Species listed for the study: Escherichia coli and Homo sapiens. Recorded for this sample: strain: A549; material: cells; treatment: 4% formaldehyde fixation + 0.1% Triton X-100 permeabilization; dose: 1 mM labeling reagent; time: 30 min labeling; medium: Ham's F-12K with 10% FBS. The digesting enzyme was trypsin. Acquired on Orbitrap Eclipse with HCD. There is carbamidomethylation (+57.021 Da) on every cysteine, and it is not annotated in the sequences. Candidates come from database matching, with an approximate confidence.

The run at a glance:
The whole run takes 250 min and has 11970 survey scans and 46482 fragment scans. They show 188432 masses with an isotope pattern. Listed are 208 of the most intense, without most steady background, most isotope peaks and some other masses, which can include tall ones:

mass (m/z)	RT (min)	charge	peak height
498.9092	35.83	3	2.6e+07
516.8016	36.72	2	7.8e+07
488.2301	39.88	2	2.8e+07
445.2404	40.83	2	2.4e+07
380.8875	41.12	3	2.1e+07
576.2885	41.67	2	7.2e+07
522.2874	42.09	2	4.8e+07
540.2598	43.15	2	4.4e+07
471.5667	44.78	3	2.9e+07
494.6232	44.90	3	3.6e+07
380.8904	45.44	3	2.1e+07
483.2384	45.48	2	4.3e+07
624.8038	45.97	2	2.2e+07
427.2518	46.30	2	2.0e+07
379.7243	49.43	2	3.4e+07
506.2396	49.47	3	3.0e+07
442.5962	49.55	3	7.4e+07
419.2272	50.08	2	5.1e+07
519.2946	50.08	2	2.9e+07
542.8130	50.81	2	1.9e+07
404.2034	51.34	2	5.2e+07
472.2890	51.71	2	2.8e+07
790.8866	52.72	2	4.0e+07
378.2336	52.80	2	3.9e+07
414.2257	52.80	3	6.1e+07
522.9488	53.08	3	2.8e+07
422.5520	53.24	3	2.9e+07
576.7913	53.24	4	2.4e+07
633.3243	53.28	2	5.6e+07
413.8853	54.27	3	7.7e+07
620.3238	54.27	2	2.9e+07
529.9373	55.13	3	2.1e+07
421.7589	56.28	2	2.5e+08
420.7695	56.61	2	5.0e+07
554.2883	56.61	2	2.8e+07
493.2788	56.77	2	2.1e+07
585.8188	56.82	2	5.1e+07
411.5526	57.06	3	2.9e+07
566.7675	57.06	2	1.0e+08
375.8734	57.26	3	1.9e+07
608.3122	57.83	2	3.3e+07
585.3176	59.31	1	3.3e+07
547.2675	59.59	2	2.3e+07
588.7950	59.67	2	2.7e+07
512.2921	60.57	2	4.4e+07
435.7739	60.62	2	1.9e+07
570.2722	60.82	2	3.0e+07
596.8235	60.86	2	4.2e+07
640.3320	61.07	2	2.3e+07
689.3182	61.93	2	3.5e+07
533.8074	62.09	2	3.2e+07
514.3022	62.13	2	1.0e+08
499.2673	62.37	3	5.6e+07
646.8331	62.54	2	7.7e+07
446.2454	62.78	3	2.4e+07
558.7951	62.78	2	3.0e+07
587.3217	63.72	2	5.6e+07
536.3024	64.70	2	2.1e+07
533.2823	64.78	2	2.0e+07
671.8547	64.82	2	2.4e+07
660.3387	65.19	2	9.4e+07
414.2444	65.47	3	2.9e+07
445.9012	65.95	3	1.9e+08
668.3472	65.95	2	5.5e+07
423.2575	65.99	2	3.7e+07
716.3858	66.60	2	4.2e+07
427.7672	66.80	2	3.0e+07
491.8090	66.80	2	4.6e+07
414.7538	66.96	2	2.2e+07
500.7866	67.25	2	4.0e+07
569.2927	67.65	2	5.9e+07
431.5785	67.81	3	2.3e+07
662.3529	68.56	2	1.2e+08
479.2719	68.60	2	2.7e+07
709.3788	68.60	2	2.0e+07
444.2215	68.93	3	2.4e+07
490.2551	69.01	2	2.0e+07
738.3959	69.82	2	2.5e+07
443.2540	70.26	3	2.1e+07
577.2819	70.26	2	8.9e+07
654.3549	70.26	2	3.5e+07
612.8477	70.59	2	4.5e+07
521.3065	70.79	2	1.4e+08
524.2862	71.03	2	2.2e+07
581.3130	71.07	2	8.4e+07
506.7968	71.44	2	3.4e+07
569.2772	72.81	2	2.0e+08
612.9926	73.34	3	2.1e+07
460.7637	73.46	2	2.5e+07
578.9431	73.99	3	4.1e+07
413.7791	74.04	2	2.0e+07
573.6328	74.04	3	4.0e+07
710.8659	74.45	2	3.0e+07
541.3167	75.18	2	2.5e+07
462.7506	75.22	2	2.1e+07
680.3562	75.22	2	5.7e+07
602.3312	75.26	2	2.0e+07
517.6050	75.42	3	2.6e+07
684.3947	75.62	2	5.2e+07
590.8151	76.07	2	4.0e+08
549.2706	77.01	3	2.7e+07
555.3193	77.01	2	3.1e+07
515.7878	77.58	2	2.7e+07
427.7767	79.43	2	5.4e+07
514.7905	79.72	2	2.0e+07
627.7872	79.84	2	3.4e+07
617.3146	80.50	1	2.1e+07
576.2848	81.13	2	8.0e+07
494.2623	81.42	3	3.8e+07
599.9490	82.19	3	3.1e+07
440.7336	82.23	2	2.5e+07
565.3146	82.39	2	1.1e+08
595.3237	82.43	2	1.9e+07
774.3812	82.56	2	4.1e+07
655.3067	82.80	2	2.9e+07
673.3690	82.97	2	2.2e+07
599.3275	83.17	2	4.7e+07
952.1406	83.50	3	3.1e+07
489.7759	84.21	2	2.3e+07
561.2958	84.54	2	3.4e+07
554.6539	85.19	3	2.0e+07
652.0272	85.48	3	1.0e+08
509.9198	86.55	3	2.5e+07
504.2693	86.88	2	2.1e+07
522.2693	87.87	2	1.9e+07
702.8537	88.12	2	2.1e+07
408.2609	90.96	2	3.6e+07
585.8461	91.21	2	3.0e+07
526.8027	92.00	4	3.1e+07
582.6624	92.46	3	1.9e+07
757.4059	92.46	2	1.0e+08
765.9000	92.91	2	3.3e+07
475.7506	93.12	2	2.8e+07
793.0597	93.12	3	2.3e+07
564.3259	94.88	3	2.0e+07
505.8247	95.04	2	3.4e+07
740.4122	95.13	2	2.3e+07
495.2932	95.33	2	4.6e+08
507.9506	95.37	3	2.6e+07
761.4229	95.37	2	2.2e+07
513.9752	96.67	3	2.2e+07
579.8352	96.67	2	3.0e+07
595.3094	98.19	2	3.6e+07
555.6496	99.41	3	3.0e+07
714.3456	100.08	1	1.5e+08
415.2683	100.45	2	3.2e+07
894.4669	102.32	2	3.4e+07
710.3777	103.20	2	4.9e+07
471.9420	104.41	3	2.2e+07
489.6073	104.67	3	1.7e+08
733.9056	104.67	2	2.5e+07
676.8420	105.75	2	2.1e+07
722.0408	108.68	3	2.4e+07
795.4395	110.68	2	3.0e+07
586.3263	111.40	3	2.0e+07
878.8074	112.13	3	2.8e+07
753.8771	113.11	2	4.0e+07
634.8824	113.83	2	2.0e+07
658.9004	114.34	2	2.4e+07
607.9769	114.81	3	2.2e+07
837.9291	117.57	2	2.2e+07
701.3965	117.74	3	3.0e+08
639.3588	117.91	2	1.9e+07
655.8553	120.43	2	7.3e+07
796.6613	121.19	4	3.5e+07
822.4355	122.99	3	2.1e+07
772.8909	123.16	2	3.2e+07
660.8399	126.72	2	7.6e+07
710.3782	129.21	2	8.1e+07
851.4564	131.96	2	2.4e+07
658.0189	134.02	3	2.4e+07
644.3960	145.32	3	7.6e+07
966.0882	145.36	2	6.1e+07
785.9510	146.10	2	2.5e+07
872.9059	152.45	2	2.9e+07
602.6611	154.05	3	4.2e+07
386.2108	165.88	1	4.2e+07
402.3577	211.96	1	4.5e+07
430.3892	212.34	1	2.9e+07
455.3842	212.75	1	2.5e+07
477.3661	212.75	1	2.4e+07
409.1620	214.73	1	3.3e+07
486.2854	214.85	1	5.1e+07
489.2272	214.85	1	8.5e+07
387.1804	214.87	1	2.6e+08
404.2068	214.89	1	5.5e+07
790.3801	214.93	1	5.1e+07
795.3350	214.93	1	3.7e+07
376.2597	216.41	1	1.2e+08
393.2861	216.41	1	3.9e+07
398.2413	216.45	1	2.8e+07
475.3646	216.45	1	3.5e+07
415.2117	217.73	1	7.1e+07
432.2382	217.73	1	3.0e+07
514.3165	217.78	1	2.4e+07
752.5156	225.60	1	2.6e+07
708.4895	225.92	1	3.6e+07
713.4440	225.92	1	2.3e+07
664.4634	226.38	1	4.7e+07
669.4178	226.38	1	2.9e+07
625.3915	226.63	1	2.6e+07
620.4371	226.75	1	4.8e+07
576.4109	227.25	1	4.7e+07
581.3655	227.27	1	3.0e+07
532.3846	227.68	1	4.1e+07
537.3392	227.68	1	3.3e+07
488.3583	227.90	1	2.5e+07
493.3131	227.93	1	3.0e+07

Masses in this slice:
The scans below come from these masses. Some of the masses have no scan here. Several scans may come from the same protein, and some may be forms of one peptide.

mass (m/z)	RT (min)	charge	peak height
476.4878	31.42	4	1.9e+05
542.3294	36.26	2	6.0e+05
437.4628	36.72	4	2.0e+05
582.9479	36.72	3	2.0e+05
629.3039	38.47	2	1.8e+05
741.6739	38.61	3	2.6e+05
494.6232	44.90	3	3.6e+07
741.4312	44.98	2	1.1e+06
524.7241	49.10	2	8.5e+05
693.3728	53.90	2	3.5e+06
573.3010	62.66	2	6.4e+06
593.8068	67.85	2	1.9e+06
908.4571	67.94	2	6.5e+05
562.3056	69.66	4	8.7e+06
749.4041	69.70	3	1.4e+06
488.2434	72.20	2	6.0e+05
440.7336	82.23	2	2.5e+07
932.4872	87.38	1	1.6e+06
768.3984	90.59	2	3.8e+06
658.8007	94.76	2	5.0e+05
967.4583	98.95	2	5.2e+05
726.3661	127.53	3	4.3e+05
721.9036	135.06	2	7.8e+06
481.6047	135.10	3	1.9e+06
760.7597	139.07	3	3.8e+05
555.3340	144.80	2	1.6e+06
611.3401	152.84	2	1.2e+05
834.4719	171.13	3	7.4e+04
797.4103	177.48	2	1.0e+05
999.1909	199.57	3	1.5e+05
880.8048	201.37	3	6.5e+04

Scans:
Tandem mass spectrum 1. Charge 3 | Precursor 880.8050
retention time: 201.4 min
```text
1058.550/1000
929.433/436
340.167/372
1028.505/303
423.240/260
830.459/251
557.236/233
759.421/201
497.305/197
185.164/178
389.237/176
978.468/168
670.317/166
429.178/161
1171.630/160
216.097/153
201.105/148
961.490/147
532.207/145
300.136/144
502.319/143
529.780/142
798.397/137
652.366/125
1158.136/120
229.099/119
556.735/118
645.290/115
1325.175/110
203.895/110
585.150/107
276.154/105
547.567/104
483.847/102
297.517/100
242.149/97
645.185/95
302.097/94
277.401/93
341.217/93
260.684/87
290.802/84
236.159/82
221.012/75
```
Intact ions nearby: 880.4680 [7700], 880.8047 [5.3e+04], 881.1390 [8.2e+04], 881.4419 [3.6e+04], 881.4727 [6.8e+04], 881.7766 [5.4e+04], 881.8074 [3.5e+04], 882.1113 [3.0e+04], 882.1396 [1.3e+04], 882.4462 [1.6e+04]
Ion assignments: 276.154 is y2 +EK | 389.237 is y3 +L | 502.319 is y4 +L | 759.421 is y6 +EQ | 830.459 is y7 +A | 961.490 is y8 +M | 1058.550 is y9 +P | 529.780 is y9^2 | 1171.630 is y10 +L | 341.217 is b3 +VLQ | 497.305 is b5 +GV | 798.397 is b8 +N(deam)GE | 929.433 is b9 +M | 1028.505 is b10 +V | 185.164 is a2 | 201.105 is int(PM-CO) | 216.097 is int(SQ) | 229.099 is int(PM) | 242.149 is int(LQ) | 300.136 is int(PMA) | 302.097 is int(N(deam)GE) | 429.178 is int(PMAE) | 557.236 is int(PMAEQ) | 670.317 is int(PMAEQL)
Putative peptide: VLQGVN(deam)GEMVLSQLLPMAEQLLEK [95%]

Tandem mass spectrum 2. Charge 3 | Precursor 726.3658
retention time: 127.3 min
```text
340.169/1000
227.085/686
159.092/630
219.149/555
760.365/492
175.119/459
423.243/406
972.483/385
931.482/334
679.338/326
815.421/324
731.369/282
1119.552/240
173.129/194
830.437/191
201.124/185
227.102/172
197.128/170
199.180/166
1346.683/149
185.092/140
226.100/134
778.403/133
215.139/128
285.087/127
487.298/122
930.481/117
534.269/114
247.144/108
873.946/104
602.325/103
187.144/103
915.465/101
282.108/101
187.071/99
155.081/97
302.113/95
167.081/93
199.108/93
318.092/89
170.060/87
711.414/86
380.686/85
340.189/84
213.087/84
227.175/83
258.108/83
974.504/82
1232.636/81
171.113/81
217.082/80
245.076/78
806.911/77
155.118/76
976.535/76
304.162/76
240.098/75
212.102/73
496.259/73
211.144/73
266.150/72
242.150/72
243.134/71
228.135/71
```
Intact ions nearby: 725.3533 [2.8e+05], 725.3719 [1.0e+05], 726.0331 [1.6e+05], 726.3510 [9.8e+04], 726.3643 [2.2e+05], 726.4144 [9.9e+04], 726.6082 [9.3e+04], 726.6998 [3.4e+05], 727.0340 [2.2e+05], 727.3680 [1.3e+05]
Ion assignments: 175.119 is y1 +R | 679.338 is y7 | 340.169 is y7^2 | 778.403 is y8 +V | 915.465 is y9 +H | 972.483 is y10 +G | 1119.552 is y11 +F | 1232.636 is y12 +L | 1346.683 is y13 +N | 815.421 is y16^2 +PSV | 247.144 is b2 +VF | 806.911 is y16-NH3^2 | 219.149 is a2 | 167.081 is int(PS-H2O) | 185.092 is int(PS) | 213.087 is int(DP) | 228.135 is int(NL) | 302.113 is int(WD) | 159.092 is immonium W
Putative peptide: VFWDPSVNLFGHVGSTTASR [99%]

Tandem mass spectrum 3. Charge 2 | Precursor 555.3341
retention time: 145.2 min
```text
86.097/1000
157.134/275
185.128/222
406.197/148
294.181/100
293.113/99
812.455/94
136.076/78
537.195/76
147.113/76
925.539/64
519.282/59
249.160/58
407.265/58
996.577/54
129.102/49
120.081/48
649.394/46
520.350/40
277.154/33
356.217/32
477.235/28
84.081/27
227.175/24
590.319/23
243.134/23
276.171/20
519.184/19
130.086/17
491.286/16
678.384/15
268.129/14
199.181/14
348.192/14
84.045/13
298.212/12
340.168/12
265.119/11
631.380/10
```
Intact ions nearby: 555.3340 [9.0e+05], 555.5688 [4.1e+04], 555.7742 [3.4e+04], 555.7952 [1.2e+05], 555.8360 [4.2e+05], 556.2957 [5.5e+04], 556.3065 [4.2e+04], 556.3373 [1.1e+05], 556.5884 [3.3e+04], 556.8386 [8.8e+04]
Ion assignments: 147.113 is y1 +K | 294.181 is y2 +F | 407.265 is y3 +L | 520.350 is y4 +L | 649.394 is y5 +E | 812.455 is y6 +Y | 925.539 is y7 +I | 996.577 is y8 +A | 185.128 is b2 +IA | 298.212 is b3 +I | 590.319 is b5 +YE | 129.102 is y1-H2O | 130.086 is y1-NH3 | 276.171 is y2-H2O | 277.154 is y2-NH3 | 631.380 is y5-H2O | 157.134 is a2 | 199.181 is int(LL-CO) | 227.175 is int(LL) | 243.134 is int(EL) | 265.119 is int(YE-CO) | 293.113 is int(YE) | 348.192 is int(AIY) | 356.217 is int(ELL) | 406.197 is int(IYE) | 477.235 is int(AIYE) | 519.282 is int(IYEL) | 84.045 is immonium E-H2O | 84.081 is immonium K-NH3 | 86.097 is immonium L/I | 120.081 is immonium F | 136.076 is immonium Y
Putative peptide: IAIYELLFK [99%]

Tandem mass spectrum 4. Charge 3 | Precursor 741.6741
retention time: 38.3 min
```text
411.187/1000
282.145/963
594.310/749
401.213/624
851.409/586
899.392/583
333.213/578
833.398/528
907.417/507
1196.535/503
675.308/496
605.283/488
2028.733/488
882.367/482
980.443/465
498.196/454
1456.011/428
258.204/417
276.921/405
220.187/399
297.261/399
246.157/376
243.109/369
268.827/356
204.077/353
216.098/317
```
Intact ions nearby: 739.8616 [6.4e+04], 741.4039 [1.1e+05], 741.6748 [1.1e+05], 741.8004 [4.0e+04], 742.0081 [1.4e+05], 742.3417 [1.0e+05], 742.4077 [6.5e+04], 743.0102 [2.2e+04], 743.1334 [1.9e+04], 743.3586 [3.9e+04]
Ion assignments: 333.213 is y3 +SVK | 594.310 is y6 +SSS | 851.409 is y8 +EQ | 980.443 is y9 +E | 1196.535 is y11 +SE | 282.145 is b3 +(pyro)-QAV | 411.187 is b4 +E | 899.392 is b8 | 833.398 is y8-H2O | 882.367 is b8-NH3 | 216.098 is int(QS)
Putative peptide: (pyro)-QAVEMKNDKSEEEQSSSSVK [90%]

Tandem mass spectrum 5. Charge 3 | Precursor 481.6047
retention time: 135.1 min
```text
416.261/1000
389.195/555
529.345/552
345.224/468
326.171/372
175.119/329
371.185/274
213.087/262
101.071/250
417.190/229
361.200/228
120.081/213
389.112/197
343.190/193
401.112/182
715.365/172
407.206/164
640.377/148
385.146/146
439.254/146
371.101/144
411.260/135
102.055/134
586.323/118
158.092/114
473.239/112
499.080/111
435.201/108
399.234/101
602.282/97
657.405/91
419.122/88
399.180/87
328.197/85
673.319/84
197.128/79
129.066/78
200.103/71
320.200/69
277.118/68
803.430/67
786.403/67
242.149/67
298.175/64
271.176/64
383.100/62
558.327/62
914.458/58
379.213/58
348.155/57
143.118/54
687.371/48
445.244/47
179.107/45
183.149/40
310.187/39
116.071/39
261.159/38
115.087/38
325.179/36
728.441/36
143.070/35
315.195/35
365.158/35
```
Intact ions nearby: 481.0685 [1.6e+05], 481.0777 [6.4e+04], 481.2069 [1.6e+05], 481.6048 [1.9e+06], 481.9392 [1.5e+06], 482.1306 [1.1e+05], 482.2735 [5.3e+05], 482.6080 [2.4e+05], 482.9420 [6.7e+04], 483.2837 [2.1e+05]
Ion assignments: 175.119 is y1 +R | 345.224 is y3 +GL | 416.261 is y4 +A | 529.345 is y5 +I | 657.405 is y6 +Q | 728.441 is y7 +A | 326.171 is b3 +LPD | 439.254 is b4 +I | 586.323 is b5 +F | 715.365 is b6 +E | 786.403 is b7 +A | 914.458 is b8 +Q | 158.092 is y1-NH3 | 271.176 is y2-NH3 | 328.197 is y3-NH3 | 399.234 is y4-NH3 | 640.377 is y6-NH3 | 183.149 is a2 | 298.175 is a3 | 411.260 is a4 | 558.327 is a5 | 687.371 is a6 | 129.066 is int(AG) | 200.103 is int(AQ) | 213.087 is int(PD) | 242.149 is int(QI) | 261.159 is int(IF) | 277.118 is int(FE) | 348.155 is int(FEA) | 473.239 is int(PDIF) | 602.282 is int(PDIFE) | 673.319 is int(PDIFEA) | 101.071 is immonium Q | 102.055 is immonium E | 120.081 is immonium F
Putative peptide: LPDIFEAQIAGLR [99%]

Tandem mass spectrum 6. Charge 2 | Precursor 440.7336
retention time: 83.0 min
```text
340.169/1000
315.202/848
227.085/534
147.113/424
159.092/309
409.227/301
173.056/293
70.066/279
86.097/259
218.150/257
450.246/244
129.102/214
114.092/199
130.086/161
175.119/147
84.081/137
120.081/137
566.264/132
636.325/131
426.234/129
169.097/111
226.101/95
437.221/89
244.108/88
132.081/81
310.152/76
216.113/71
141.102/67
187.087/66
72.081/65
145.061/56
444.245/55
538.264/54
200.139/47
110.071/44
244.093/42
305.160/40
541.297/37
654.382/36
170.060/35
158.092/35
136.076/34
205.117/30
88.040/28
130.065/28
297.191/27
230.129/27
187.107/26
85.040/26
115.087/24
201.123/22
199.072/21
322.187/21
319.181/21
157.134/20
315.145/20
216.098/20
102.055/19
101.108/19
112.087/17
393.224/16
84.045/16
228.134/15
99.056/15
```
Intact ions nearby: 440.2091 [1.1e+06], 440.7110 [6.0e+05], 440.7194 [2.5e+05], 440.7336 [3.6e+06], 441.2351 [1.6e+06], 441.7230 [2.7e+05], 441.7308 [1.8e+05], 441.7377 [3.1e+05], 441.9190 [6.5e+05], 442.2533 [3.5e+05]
Ion assignments: 147.113 is y1 +K | 218.150 is y2 +A | 201.123 is b2 +LS | 129.102 is y1-H2O | 130.086 is y1-NH3 | 200.139 is y2-H2O | 70.066 is immonium P | 84.081 is immonium K-NH3 | 86.097 is immonium L/I | 101.108 is immonium K | 120.081 is immonium F
Putative peptide: LSFSPMAK [80%]
Looks chimeric with: DGAWGAFR, 2+, precursor 440.21. Ions: 173.056 is b2 | 175.119 is y1 | 244.093 is b3 | 322.187 is y2 | 393.224 is y3 | 450.246 is y4 | 636.325 is y5

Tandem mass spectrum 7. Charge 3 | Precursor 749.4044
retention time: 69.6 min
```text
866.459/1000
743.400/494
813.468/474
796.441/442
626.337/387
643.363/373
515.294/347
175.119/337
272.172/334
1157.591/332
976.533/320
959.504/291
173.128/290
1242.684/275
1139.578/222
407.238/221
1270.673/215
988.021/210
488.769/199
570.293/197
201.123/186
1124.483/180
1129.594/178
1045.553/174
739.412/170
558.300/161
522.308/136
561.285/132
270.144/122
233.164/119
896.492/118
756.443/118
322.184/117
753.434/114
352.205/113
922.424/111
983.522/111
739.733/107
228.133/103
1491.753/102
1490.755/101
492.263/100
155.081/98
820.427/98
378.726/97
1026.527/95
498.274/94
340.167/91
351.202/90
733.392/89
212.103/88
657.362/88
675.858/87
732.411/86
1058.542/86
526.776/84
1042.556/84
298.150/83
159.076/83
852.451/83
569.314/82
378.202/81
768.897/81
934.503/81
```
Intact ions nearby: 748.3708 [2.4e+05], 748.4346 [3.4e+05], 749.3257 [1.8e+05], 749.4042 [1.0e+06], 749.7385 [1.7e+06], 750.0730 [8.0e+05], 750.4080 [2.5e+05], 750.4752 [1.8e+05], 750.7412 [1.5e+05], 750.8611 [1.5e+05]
Ion assignments: 175.119 is y1 +R | 272.172 is y2 +P | 643.363 is y6 | 322.184 is y6^2 | 756.443 is y7 +L | 378.726 is y7^2 | 813.468 is y8 +G | 407.238 is y8^2 | 976.533 is y9 +Y | 488.769 is y9^2 | 675.858 is y13^2 | 201.123 is b2 +LS | 515.294 is b5 +SAR | 896.492 is b10 | 983.522 is b11 +S | 492.263 is b11^2 | 1157.591 is b13 +SS | 1270.673 is b14 +L | 1490.755 is b16 +YG | 866.459 is b19^2 +LGA | 988.021 is b21^2 +SR | 569.314 is y5-NH3 | 626.337 is y6-NH3 | 796.441 is y8-NH3 | 959.504 is y9-NH3 | 1058.542 is y22-NH3^2 | 270.144 is b3-H2O | 526.776 is b12-H2O^2 | 1139.578 is b13-H2O | 570.293 is b13-H2O^2 | 173.128 is a2 | 1129.594 is a13 | 1242.684 is a14 | 743.400 is precursor-H2O^3 | 155.081 is int(PG) | 159.076 is int(SA) | 212.103 is int(PGG) | 228.133 is int(GGL) | 1491.753 is b16 iso1
Putative peptide: LSSARPGGLGSSSLYGLGASRPR [99%]

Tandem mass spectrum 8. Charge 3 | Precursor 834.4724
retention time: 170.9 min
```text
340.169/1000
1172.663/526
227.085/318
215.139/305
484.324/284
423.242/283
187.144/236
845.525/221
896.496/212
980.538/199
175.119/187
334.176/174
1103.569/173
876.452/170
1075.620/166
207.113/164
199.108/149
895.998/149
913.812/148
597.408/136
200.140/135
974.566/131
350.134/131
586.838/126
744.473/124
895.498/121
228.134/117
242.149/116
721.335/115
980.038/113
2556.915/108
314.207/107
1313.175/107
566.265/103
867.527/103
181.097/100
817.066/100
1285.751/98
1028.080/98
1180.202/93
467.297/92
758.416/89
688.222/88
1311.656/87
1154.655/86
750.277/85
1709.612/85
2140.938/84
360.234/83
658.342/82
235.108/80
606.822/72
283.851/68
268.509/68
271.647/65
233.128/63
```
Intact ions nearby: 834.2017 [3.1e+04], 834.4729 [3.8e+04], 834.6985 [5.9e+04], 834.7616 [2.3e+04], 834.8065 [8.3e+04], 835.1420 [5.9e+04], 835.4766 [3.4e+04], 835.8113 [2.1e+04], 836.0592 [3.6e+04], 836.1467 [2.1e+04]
Ion assignments: 175.119 is y1 +R | 484.324 is y4 +PVI | 597.408 is y5 +I | 744.473 is y6 +F | 845.525 is y7 +T | 974.566 is y8 +E | 1075.620 is y9 +T | 1172.663 is y10 +P | 586.838 is y10^2 | 1285.751 is y11 +L | 235.108 is b2 +AY | 350.134 is b3 +D | 1103.569 is b10 | 467.297 is y4-NH3 | 1154.655 is y10-H2O | 207.113 is a2
Putative peptide: AYDLLDKVNALLPTETFIPVIR [99%]

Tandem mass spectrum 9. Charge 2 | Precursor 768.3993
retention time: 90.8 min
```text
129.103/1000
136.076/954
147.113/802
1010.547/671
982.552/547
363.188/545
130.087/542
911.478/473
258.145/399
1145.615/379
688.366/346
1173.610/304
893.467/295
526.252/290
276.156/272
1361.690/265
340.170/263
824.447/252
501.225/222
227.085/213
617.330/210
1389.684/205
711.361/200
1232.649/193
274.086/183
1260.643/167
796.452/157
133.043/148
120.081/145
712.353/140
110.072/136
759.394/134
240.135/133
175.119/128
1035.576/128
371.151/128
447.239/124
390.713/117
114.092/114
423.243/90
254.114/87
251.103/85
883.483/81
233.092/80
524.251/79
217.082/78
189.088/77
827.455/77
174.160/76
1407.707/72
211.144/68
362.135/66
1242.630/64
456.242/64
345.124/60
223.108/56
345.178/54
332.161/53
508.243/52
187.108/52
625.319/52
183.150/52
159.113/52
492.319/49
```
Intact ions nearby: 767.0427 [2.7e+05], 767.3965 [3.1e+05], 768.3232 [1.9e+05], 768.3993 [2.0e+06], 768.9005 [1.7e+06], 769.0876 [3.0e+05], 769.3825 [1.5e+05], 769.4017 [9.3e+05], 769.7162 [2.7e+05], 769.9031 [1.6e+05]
Ion assignments: 147.113 is y1 +K | 276.156 is y2 +E | 363.188 is y3 +S | 526.252 is y4 +Y | 625.319 is y5 +V | 712.353 is y6 +S | 1035.576 is y9 +PLI | 274.086 is b2 +(ac)-AC | 345.124 is b3 +A | 501.225 is b4 +R | 711.361 is b6 +PL | 824.447 is b7 +I | 911.478 is b8 +S | 456.242 is b8^2 | 1010.547 is b9 +V | 1173.610 is b10 +Y | 1260.643 is b11 +S | 1389.684 is b12 +E | 129.103 is y1-H2O | 130.087 is y1-NH3 | 258.145 is y2-H2O | 345.178 is y3-H2O | 508.243 is y4-H2O | 893.467 is b8-H2O | 447.239 is b8-H2O^2 | 1242.630 is b11-H2O | 796.452 is a7 | 883.483 is a8 | 982.552 is a9 | 1145.615 is a10 | 1232.649 is a11 | 1361.690 is a12 | 759.394 is precursor-H2O^2 | 159.113 is int(SV-CO) | 183.150 is int(PL-CO) | 187.108 is int(SV) | 189.088 is int(SE-CO) | 211.144 is int(PL) | 217.082 is int(SE) | 223.108 is int(YS-CO) | 233.092 is int(YS-H2O) | 251.103 is int(YS) | 133.043 is immonium C(cam) | 136.076 is immonium Y
Putative peptide: (ac)-ACARPLISVYSEK [99%]

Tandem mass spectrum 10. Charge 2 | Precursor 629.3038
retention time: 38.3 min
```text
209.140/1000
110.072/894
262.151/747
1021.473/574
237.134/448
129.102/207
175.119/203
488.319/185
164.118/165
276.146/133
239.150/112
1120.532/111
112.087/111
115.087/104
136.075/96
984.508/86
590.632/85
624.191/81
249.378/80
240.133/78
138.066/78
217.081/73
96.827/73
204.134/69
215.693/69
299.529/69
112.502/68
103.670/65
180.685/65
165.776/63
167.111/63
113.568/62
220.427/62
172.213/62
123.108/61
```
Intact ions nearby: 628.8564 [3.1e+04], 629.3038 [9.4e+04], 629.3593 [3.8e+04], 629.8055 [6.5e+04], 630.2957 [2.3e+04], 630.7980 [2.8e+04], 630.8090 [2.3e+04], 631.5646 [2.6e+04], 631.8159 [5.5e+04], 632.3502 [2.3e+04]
Ion assignments: 175.119 is y1 +R | 262.151 is y2 +S | 1021.473 is y9 | 1120.532 is y10 +V | 237.134 is b2 +HV | 276.146 is b3-H2O | 209.140 is a2 | 110.072 is immonium H | 112.087 is immonium R-NH3
Putative peptide: HVGSNLCLDSR [90%]

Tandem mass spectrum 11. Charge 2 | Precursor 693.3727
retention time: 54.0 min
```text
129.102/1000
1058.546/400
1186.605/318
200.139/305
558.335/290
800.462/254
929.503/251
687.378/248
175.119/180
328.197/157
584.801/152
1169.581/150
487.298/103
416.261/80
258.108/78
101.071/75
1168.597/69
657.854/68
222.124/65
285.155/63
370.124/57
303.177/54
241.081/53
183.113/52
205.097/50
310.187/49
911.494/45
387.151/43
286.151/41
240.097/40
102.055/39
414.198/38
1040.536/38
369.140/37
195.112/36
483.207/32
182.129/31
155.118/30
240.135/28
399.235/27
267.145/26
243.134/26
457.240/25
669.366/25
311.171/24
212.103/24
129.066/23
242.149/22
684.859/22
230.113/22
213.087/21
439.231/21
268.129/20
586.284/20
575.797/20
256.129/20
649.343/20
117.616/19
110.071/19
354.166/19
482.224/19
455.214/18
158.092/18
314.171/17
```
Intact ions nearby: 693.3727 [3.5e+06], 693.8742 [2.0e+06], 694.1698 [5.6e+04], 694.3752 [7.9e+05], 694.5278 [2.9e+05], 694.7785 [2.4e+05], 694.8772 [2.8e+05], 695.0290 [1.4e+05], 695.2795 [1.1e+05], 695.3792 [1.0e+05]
Ion assignments: 175.119 is y1 +R | 303.177 is y2 +Q | 416.261 is y3 +L | 487.298 is y4 +A | 558.335 is y5 +A | 687.378 is y6 +E | 800.462 is y7 +L | 929.503 is y8 +E | 1058.546 is y9 +E | 1186.605 is y10 +Q | 657.854 is y11^2 +K | 200.139 is b2 +AK | 328.197 is b3 +Q | 457.240 is b4 +E | 586.284 is b5 +E | 158.092 is y1-NH3 | 286.151 is y2-NH3 | 399.235 is y3-NH3 | 669.366 is y6-H2O | 911.494 is y8-H2O | 1040.536 is y9-H2O | 1168.597 is y10-H2O | 1169.581 is y10-NH3 | 584.801 is y10-H2O^2 | 649.343 is y11-NH3^2 | 182.129 is b2-H2O | 183.113 is b2-NH3 | 310.187 is b3-H2O | 311.171 is b3-NH3 | 439.231 is b4-H2O | 684.859 is precursor-NH3^2 | 230.113 is int(QE-CO) | 240.097 is int(QE-H2O) | 242.149 is int(LQ) | 243.134 is int(EL) | 258.108 is int(QE) | 314.171 is int(LEA) | 369.140 is int(QEE-H2O) | 387.151 is int(QEE) | 101.071 is immonium Q | 102.055 is immonium E
Putative peptide: AKQEELEAALQR [99%]

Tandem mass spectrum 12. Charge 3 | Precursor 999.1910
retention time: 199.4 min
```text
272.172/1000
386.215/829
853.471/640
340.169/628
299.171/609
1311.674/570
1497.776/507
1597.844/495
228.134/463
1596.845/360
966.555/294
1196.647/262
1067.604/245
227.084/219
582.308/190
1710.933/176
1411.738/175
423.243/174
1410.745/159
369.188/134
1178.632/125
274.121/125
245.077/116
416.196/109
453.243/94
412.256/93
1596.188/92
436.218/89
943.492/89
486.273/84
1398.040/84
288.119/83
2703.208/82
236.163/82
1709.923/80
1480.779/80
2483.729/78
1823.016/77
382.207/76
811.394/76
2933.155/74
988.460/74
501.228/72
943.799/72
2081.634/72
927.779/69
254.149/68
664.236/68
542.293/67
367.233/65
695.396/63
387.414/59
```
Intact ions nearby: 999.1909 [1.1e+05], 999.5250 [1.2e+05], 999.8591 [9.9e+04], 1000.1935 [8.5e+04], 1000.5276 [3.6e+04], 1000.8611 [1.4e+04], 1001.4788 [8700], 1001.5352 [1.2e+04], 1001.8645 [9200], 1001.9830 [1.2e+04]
Ion assignments: -
Putative peptide: none found

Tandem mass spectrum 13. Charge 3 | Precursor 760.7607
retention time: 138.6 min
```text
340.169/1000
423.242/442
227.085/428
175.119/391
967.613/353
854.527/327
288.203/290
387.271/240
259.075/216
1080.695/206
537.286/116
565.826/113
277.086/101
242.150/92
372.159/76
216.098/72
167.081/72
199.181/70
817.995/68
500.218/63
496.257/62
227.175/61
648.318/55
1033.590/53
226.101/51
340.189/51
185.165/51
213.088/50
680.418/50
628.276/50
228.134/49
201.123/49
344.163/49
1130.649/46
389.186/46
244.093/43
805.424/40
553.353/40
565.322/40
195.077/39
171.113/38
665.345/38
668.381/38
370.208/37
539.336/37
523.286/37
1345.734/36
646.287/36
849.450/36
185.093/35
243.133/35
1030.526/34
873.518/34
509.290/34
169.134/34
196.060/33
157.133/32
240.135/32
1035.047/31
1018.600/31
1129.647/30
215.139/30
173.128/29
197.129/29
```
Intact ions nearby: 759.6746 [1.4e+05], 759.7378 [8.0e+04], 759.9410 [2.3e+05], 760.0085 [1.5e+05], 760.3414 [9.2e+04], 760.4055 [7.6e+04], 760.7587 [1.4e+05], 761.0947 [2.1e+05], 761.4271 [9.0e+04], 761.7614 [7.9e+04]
Ion assignments: -
Putative peptide: unidentified

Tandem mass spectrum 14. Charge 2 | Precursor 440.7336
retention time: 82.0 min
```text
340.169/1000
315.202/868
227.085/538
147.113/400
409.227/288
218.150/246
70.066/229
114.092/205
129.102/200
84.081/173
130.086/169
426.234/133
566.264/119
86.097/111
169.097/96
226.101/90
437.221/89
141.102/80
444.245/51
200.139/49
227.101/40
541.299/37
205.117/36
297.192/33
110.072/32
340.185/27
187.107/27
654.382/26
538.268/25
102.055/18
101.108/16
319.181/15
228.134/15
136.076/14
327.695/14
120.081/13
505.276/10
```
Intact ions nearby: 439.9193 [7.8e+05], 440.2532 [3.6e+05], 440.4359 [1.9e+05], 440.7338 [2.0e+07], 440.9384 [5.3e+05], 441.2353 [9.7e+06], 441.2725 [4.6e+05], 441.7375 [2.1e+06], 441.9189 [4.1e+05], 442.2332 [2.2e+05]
Ion assignments: 147.113 is y1 +K | 218.150 is y2 +A | 129.102 is y1-H2O | 130.086 is y1-NH3 | 200.139 is y2-H2O | 70.066 is immonium P | 84.081 is immonium K-NH3 | 86.097 is immonium L/I | 101.108 is immonium K | 120.081 is immonium F
Putative peptide: LSFSPMAK [50%] or LSFSMPAK [5%]
These differ by one swap of neighbours.

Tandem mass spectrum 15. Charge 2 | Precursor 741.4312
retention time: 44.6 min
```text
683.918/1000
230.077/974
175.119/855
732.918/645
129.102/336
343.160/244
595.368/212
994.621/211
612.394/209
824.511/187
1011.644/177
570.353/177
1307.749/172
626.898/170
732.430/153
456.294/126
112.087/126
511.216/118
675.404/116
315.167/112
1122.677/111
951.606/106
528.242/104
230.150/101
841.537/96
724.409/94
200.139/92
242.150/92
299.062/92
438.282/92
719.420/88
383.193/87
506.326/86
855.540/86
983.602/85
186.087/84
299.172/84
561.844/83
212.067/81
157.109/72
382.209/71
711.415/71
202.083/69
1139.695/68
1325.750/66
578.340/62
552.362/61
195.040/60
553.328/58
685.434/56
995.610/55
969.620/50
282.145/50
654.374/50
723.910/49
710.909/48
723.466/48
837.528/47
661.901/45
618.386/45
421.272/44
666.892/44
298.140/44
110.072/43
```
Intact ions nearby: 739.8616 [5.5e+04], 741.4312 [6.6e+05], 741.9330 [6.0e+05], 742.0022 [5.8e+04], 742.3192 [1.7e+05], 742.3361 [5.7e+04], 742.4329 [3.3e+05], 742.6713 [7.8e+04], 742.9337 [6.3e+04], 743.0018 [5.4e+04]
Ion assignments: 175.119 is y1 +R | 612.394 is y5 | 841.537 is y7 +TK | 421.272 is y7^2 | 1011.644 is y9 +GI | 506.326 is y9^2 | 1139.695 is y10 +Q | 570.353 is y10^2 | 626.898 is y11^2 +I | 683.918 is y12^2 +N | 230.077 is b2 +DN | 343.160 is b3 +I | 528.242 is b5 +QG | 1307.749 is b12 | 654.374 is b12^2 | 157.109 is y1-H2O | 595.368 is y5-NH3 | 723.466 is y6-NH3 | 824.511 is y7-NH3 | 994.621 is y9-NH3 | 1122.677 is y10-NH3 | 561.844 is y10-NH3^2 | 618.386 is y11-NH3^2 | 675.404 is y12-NH3^2 | 212.067 is b2-H2O | 511.216 is b5-NH3 | 202.083 is a2 | 315.167 is a3 | 732.430 is precursor-H2O^2 | 732.918 is precursor-NH3^2 | 186.087 is int(QG) | 230.150 is int(TK) | 242.150 is int(IQ) | 299.172 is int(IQG) | 438.282 is int(PAIR) | 112.087 is immonium R-NH3
Putative peptide: DNIQGITKPAIRR [99%]

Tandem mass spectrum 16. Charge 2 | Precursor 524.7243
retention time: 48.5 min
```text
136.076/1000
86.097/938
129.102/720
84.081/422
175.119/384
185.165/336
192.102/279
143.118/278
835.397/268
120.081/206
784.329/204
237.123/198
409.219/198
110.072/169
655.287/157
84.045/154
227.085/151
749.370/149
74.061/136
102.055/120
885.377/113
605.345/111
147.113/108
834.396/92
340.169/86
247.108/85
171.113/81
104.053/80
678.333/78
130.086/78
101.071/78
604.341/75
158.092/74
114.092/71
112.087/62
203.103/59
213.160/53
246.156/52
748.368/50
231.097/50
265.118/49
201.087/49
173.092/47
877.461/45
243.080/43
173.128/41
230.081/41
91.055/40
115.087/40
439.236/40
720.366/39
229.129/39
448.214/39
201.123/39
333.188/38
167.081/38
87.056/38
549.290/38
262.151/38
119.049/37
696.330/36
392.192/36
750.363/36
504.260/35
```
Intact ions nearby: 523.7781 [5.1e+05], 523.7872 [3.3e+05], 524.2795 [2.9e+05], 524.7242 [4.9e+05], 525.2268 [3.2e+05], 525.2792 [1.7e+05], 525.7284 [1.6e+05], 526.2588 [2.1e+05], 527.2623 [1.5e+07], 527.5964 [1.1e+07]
Ion assignments: 175.119 is y1 +R | 246.156 is y2 +A | 409.219 is y3 +Y | 655.287 is y5 +MD | 784.329 is y6 +E | 885.377 is y7 +T | 265.118 is b2 +YT | 158.092 is y1-NH3 | 229.129 is y2-NH3 | 392.192 is y3-NH3 | 247.108 is b2-H2O | 237.123 is a2 | 74.061 is immonium T | 84.045 is immonium E-H2O | 102.055 is immonium E | 104.053 is immonium M | 112.087 is immonium R-NH3 | 136.076 is immonium Y
Putative peptide: YTEMDYAR [99%]

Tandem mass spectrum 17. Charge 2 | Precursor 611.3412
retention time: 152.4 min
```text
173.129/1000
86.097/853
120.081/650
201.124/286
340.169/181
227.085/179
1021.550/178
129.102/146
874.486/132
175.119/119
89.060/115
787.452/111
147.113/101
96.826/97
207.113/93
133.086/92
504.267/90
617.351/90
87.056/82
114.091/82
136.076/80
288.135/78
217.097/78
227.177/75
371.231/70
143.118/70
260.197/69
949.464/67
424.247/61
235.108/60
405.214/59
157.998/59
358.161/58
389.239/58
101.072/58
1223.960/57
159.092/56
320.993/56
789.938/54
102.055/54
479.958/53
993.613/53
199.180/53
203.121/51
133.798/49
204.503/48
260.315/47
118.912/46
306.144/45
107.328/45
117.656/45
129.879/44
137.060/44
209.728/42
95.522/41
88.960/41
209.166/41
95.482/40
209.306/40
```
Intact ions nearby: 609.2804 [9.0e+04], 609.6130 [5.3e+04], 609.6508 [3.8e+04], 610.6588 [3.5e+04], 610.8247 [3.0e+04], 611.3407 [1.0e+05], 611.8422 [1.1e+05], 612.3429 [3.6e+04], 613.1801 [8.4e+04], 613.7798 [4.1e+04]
Ion assignments: 147.113 is y1 +K | 260.197 is y2 +L | 389.239 is y3 +E | 504.267 is y4 +D | 617.351 is y5 +L | 787.452 is y7 +AV | 874.486 is y8 +S | 1021.550 is y9 +F | 201.124 is b2 +SI | 129.102 is y1-H2O | 371.231 is y3-H2O | 173.129 is a2 | 207.113 is int(FS-CO) | 217.097 is int(FS-H2O) | 235.108 is int(FS) | 288.135 is int(FSA-H2O) | 306.144 is int(FSA) | 358.161 is int(LDE) | 405.214 is int(FSAV) | 86.097 is immonium L/I | 102.055 is immonium E | 120.081 is immonium F
Putative peptide: SIFSAVLDELK [99%]

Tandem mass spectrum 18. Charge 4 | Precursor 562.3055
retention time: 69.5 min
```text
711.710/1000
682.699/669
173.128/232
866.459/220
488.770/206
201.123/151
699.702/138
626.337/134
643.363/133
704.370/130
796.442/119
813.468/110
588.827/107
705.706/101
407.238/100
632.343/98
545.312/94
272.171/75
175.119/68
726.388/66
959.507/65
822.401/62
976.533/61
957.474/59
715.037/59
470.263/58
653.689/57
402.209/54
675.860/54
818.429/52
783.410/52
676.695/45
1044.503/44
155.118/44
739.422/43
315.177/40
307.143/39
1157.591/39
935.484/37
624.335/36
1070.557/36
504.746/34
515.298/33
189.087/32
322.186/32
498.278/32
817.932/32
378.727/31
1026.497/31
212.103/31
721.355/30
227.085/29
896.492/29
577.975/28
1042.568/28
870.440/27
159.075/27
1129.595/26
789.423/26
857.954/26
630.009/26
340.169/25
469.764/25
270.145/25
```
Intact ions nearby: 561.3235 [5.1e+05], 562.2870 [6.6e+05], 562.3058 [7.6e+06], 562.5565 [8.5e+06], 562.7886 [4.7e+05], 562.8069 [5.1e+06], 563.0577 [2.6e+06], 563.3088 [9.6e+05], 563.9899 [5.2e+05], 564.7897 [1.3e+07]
Same neutral mass as scan 7, in a different charge state and at about the same time. Recurring here: that scan's y6, y6^2, y7^2, y8, y8^2, y9, y9^2 and y13^2.
Ion assignments: 175.119 is y1 +R | 272.171 is y2 +P | 643.363 is y6 | 322.186 is y6^2 | 378.727 is y7^2 +L | 813.468 is y8 +G | 407.238 is y8^2 | 976.533 is y9 +Y | 488.770 is y9^2 | 545.312 is y10^2 +L | 588.827 is y11^2 +S | 632.343 is y12^2 +S | 675.860 is y13^2 +S | 704.370 is y14^2 +G | 789.423 is y16^2 +GL | 817.932 is y17^2 +G | 577.975 is y18^3 +P | 630.009 is y19^3 +R | 653.689 is y20^3 +A | 682.699 is y21^3 +S | 711.710 is y22^3 +S | 201.123 is b2 +LS | 515.298 is b5 +SAR | 726.388 is b8 +PGG | 896.492 is b10 +LG | 1070.557 is b12 +SS | 1157.591 is b13 +S | 866.459 is b19^2 | 498.278 is y4-NH3 | 626.337 is y6-NH3 | 739.422 is y7-NH3 | 796.442 is y8-NH3 | 959.507 is y9-NH3 | 270.145 is b3-H2O | 173.128 is a2 | 1042.568 is a12 | 1129.595 is a13 | 159.075 is int(SA) | 212.103 is int(PGG) | 315.177 is int(SAR) | 402.209 is int(SSAR) | 818.429 is y17^2 iso1
Putative peptide: LSSARPGGLGSSSLYGLGASRPR [99%]

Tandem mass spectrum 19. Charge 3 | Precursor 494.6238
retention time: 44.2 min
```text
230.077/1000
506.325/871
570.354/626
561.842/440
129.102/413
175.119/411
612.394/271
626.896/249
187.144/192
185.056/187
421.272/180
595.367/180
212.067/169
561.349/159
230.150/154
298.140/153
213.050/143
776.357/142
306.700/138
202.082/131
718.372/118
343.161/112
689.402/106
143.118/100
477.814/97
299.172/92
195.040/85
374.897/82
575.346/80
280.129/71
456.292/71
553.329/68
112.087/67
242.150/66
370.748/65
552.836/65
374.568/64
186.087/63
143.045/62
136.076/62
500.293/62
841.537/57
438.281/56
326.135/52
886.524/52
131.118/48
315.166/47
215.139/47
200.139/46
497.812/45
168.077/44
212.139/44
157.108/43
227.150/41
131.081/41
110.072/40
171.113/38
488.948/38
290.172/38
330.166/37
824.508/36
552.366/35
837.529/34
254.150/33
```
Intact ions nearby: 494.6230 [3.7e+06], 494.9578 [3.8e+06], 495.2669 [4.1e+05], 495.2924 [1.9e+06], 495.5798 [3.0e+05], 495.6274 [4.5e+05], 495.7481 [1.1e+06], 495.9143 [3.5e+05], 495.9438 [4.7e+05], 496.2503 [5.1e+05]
Same neutral mass as scan 15, in a different charge state and at about the same time. Shared peaks include that scan's b3, y1, y5, y7, y7^2, y9^2, y10^2 and y11^2.
Ion assignments: 175.119 is y1 +R | 612.394 is y5 | 306.700 is y5^2 | 370.748 is y6^2 +K | 841.537 is y7 +T | 421.272 is y7^2 | 477.814 is y8^2 +I | 506.325 is y9^2 +G | 570.354 is y10^2 +Q | 626.896 is y11^2 +I | 230.077 is b2 +DN | 343.161 is b3 +I | 157.108 is y1-H2O | 595.367 is y5-NH3 | 824.508 is y7-NH3 | 497.812 is y9-NH3^2 | 561.349 is y10-H2O^2 | 561.842 is y10-NH3^2 | 212.067 is b2-H2O | 213.050 is b2-NH3 | 326.135 is b3-NH3 | 202.082 is a2 | 315.166 is a3 | 488.948 is precursor-NH3^3 | 143.118 is int(GI-CO) | 171.113 is int(GI) | 186.087 is int(QG) | 187.144 is int(IT-CO) | 212.139 is int(TK-H2O) | 215.139 is int(IT) | 230.150 is int(TK) | 242.150 is int(IQ) | 299.172 is int(IQG) | 438.281 is int(PAIR) | 112.087 is immonium R-NH3
Putative peptide: DNIQGITKPAIRR [99%]

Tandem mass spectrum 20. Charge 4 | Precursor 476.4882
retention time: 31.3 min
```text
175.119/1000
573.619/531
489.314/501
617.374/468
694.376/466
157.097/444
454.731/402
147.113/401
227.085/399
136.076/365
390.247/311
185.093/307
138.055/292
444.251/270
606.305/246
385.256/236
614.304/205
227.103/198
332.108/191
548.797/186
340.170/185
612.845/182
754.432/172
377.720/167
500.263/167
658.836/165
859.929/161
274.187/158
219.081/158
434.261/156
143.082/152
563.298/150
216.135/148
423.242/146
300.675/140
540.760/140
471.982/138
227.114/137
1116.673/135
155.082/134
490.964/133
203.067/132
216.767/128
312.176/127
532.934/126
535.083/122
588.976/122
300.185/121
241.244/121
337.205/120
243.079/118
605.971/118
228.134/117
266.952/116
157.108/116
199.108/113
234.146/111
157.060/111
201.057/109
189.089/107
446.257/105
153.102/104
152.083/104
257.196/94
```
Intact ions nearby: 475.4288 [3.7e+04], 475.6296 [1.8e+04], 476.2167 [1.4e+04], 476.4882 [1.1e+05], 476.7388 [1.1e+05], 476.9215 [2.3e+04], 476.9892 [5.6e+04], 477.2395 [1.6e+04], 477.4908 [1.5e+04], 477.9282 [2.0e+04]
Ion assignments: 175.119 is y1 +R | 390.247 is y3 +SK | 489.314 is y4 +V | 617.374 is y5 +Q | 754.432 is y6 +H | 377.720 is y6^2 | 434.261 is y7^2 +L | 548.797 is y9^2 +DN | 612.845 is y10^2 +K | 694.376 is y11^2 +Y | 859.929 is y14^2 +SDE | 573.619 is y14^3 | 605.971 is y15^3 +P | 454.731 is y15^4 | 185.093 is b2 +SP | 157.108 is y1-H2O | 300.185 is y5-H2O^2 | 300.675 is y5-NH3^2 | 157.097 is a2 | 471.982 is precursor-H2O^4 | 203.067 is int(SD) | 216.135 is int(SK) | 228.134 is int(NL) | 332.108 is int(SDE) | 136.076 is immonium Y | 606.305 is y15^3 iso1
Putative peptide: SPSDEYKDNLHQVSKR [99%]

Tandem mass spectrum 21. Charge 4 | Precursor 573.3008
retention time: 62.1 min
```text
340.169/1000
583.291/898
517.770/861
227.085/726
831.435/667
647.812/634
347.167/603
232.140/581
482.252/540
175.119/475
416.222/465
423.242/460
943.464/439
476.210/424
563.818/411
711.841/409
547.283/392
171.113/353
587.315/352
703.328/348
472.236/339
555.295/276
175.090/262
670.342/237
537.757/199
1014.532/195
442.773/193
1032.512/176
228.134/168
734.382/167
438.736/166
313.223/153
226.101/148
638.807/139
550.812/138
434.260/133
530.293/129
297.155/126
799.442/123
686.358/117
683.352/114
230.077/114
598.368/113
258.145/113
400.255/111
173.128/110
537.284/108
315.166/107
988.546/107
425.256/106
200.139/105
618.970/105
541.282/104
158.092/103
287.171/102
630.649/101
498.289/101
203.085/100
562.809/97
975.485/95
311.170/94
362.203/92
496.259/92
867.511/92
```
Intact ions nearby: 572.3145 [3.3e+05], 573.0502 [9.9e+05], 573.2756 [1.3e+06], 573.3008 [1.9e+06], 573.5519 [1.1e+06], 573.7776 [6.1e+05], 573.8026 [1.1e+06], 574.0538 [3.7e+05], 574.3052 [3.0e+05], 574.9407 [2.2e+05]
Ion assignments: -
Putative peptide: no confident match

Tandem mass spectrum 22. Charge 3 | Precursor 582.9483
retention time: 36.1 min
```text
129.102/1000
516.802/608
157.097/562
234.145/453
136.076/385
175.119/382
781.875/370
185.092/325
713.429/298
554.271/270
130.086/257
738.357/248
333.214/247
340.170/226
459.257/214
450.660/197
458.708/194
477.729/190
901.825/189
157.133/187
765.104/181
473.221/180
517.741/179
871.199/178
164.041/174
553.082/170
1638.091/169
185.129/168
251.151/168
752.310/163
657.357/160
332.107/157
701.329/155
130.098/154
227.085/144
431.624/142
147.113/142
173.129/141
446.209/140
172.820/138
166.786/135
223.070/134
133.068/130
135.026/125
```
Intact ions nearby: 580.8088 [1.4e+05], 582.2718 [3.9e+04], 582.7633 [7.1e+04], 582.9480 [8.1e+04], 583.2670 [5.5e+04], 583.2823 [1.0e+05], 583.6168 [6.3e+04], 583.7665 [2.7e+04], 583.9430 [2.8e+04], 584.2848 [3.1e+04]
Against scan 20, this peptide measures about 156.10 Da lighter. Recurring here: that scan's b2. Moved by the same mass, divided by the ion's charge: that scan's y3 to 234.145 (y2 here), y4 to 333.214 (y3 here), y14^2 to 781.875 (y13^2 here).
Ion assignments: 147.113 is y1 +K | 234.145 is y2 +S | 333.214 is y3 +V | 738.357 is y12^2 | 781.875 is y13^2 +S | 185.092 is b2 +SP | 129.102 is y1-H2O | 130.086 is y1-NH3 | 157.097 is a2 | 332.107 is int(SDE) | 136.076 is immonium Y
Putative peptide: SPSDEYKDNLHQVSK [90%]

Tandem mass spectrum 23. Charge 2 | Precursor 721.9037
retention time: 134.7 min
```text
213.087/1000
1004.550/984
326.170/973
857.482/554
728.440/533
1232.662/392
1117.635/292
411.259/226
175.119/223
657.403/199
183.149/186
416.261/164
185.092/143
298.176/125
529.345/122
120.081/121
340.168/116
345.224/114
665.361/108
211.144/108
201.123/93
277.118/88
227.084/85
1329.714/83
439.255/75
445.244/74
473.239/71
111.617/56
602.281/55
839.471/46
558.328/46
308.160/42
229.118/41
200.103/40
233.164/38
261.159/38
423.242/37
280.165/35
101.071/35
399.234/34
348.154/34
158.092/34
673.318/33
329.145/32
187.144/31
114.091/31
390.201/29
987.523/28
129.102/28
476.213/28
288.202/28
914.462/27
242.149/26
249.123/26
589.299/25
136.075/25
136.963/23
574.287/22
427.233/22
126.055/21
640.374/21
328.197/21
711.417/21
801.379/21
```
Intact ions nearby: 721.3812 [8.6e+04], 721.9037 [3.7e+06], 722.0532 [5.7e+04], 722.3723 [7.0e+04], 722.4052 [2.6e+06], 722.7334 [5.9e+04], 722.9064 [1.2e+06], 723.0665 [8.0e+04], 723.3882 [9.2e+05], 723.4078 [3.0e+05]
Same neutral mass as scan 5, at another charge and at about the same time. Shared peaks include that scan's b4, b8, y1, y3, y4, y5, y6 and y7.
Ion assignments: 175.119 is y1 +R | 288.202 is y2 +L | 345.224 is y3 +G | 416.261 is y4 +A | 529.345 is y5 +I | 657.403 is y6 +Q | 728.440 is y7 +A | 857.482 is y8 +E | 1004.550 is y9 +F | 1117.635 is y10 +I | 1232.662 is y11 +D | 1329.714 is y12 +P | 665.361 is y12^2 | 211.144 is b2 +LP | 326.170 is b3 +D | 439.255 is b4 +I | 914.462 is b8 | 158.092 is y1-NH3 | 328.197 is y3-NH3 | 399.234 is y4-NH3 | 640.374 is y6-NH3 | 711.417 is y7-NH3 | 839.471 is y8-H2O | 987.523 is y9-NH3 | 308.160 is b3-H2O | 183.149 is a2 | 298.176 is a3 | 411.259 is a4 | 185.092 is int(PD-CO) | 200.103 is int(AQ) | 201.123 is int(DI-CO) | 213.087 is int(PD) | 229.118 is int(DI) | 233.164 is int(IF-CO) | 242.149 is int(QI) | 249.123 is int(FE-CO) | 261.159 is int(IF) | 277.118 is int(FE) | 329.145 is int(EAQ) | 348.154 is int(FEA) | 390.201 is int(IFE) | 473.239 is int(PDIF) | 476.213 is int(FEAQ) | 602.281 is int(PDIFE) | 673.318 is int(PDIFEA) | 101.071 is immonium Q | 120.081 is immonium F
Putative peptide: LPDIFEAQIAGLR [99%]

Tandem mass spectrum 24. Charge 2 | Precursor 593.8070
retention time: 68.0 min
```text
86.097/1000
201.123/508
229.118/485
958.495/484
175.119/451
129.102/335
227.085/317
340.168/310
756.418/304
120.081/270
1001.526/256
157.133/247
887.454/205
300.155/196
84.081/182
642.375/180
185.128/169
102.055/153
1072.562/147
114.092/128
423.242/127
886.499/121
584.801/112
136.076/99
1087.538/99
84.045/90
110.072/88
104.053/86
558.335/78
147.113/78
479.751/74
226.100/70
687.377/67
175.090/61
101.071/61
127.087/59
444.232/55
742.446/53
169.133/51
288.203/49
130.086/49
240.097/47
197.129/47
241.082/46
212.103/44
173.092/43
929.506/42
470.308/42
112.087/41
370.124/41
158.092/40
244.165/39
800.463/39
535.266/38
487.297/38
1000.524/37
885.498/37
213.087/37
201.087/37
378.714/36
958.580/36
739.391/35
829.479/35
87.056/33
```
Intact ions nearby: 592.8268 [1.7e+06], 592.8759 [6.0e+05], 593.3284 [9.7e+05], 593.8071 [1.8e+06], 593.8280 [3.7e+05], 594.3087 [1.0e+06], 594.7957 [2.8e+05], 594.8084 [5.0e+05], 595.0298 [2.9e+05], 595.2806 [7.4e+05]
Against scan 11, this peptide measures about 199.13 Da lighter. Shared peaks include scan 11's y1, y4, y5, y6, y7 and y8.
Ion assignments: 175.119 is y1 +R | 487.297 is y4 +ALQ | 558.335 is y5 +A | 687.377 is y6 +E | 800.463 is y7 +L | 929.506 is y8 +E | 158.092 is y1-NH3 | 240.097 is b2-H2O | 241.082 is b2-NH3 | 370.124 is b3-NH3 | 101.071 is a1 | 584.801 is precursor-H2O^2 | 84.045 is immonium E-H2O | 86.097 is immonium L/I | 102.055 is immonium E | 112.087 is immonium R-NH3
Putative peptide: QEELEAALQR [98%]

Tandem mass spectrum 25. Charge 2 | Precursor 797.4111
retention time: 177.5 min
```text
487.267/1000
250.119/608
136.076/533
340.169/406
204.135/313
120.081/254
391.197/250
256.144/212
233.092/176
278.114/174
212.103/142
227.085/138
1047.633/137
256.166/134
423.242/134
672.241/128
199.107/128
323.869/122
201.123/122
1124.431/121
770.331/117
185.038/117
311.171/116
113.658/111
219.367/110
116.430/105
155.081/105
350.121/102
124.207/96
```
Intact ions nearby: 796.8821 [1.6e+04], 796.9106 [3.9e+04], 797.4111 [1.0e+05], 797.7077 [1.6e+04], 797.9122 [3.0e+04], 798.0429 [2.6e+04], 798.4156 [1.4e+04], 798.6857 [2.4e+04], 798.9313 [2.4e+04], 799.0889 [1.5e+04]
Ion assignments: 204.135 is y2 +GK | 487.267 is y4 +PW | 278.114 is b2 +NY | 391.197 is b3 +L | 250.119 is a2 | 201.123 is int(SI) | 136.076 is immonium Y
Putative peptide: NYLDWLTSIPWGK selected as M+1 [25%] or NIYNWRVKETDR [20%]
The evidence is split between these peptides.

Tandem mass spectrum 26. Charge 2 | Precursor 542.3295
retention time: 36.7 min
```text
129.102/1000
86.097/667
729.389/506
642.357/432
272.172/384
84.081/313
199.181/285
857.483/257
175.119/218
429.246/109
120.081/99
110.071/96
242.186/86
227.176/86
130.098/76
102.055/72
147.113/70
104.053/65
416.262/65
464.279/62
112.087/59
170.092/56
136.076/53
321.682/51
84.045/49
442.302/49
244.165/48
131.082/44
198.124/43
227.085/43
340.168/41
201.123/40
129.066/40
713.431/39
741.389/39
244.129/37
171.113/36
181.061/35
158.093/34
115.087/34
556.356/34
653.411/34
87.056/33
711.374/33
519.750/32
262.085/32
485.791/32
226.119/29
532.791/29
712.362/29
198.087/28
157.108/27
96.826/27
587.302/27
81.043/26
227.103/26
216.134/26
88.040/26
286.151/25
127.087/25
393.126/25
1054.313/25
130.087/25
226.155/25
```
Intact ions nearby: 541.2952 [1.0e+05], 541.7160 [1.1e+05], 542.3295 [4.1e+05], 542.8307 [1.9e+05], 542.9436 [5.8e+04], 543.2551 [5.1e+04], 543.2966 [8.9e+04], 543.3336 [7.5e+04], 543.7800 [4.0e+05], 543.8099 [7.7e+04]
Ion assignments: 175.119 is y1 +R | 416.262 is y3 +IQ | 642.357 is y5 +PE | 321.682 is y5^2 | 729.389 is y6 +S | 857.483 is y7 +K | 429.246 is y7^2 | 485.791 is y8^2 +L | 227.176 is b2 +IL | 442.302 is b4 +KS | 157.108 is y1-H2O | 158.093 is y1-NH3 | 286.151 is y2-NH3 | 711.374 is y6-H2O | 712.362 is y6-NH3 | 199.181 is a2 | 198.124 is int(KS-H2O) | 216.134 is int(KS) | 227.103 is int(PE) | 242.186 is int(LK) | 84.045 is immonium E-H2O | 84.081 is immonium K-NH3 | 86.097 is immonium L/I | 102.055 is immonium E | 112.087 is immonium R-NH3
Putative peptide: ILKSPEIQR [99%]

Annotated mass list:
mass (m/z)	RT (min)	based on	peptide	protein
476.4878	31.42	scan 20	SPSDEYKDNLHQVSKR	MRTO4
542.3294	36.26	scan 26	ILKSPEIQR	RPL4
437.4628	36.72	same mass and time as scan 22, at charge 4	SPSDEYKDNLHQVSK	MRTO4
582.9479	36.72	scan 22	SPSDEYKDNLHQVSK	MRTO4
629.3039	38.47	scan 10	HVGSNLCLDSR	GALNT2
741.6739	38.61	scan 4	(pyro)-QAVEMKNDKSEEEQSSSSVK	HNRNPC
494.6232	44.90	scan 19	DNIQGITKPAIRR	H4C1
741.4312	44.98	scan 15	DNIQGITKPAIRR	H4C1
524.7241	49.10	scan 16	YTEMDYAR	MRTO4
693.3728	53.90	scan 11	AKQEELEAALQR	KRT7 (or a close relative)
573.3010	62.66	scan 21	unknown	-
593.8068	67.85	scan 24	QEELEAALQR	KRT7 (or a close relative)
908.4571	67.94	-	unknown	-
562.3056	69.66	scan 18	LSSARPGGLGSSSLYGLGASRPR	KRT7 (or a close relative)
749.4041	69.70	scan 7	LSSARPGGLGSSSLYGLGASRPR	KRT7 (or a close relative)
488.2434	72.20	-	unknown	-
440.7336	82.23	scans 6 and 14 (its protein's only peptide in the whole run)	LSFSPMAK (uncertain)	FNDC8, if the peptide is right (rests on one peptide)
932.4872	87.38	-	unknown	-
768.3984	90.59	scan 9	(ac)-ACARPLISVYSEK	RPL4
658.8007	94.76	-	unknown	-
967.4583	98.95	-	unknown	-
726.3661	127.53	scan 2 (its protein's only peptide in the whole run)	VFWDPSVNLFGHVGSTTASR	KDM1A (rests on one peptide)
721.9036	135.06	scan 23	LPDIFEAQIAGLR	KRT7 (or a close relative)
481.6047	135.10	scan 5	LPDIFEAQIAGLR	KRT7 (or a close relative)
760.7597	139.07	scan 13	unknown	-
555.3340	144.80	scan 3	IAIYELLFK	RPS10
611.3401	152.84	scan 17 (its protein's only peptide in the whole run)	SIFSAVLDELK	CPS1 (rests on one peptide)
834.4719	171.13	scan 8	AYDLLDKVNALLPTETFIPVIR	HEATR1
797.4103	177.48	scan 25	NYLDWLTSIPWGK selected as M+1 (only a guess)	-
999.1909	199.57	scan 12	unknown	-
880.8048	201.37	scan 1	VLQGVN(deam)GEMVLSQLLPMAEQLLEK	HEATR1

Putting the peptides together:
- Scans 1 and 8: 2 peptides of HEAT repeat-containing protein 1 (HEATR1, Q9H583). These scans cover residues 1021-1044 and 1584-1605 of its 2144 residues.
- Scans 5, 7, 11, 18, 23 and 24: 4 peptides of Keratin, type II cytoskeletal 7 (KRT7, P08729). These scans cover residues 26-48, 137-149 and 352-363 of its 469 residues.
- Scans 9 and 26: 2 peptides of Large ribosomal subunit protein uL4 (RPL4, P36578). These scans cover residues 2-14 and 292-300 of its 427 residues.
- Scans 16, 20 and 22: 3 peptides of mRNA turnover protein 4 homolog (MRTO4, Q9UKD2). These scans cover residues 80-95 and 119-126 of its 239 residues.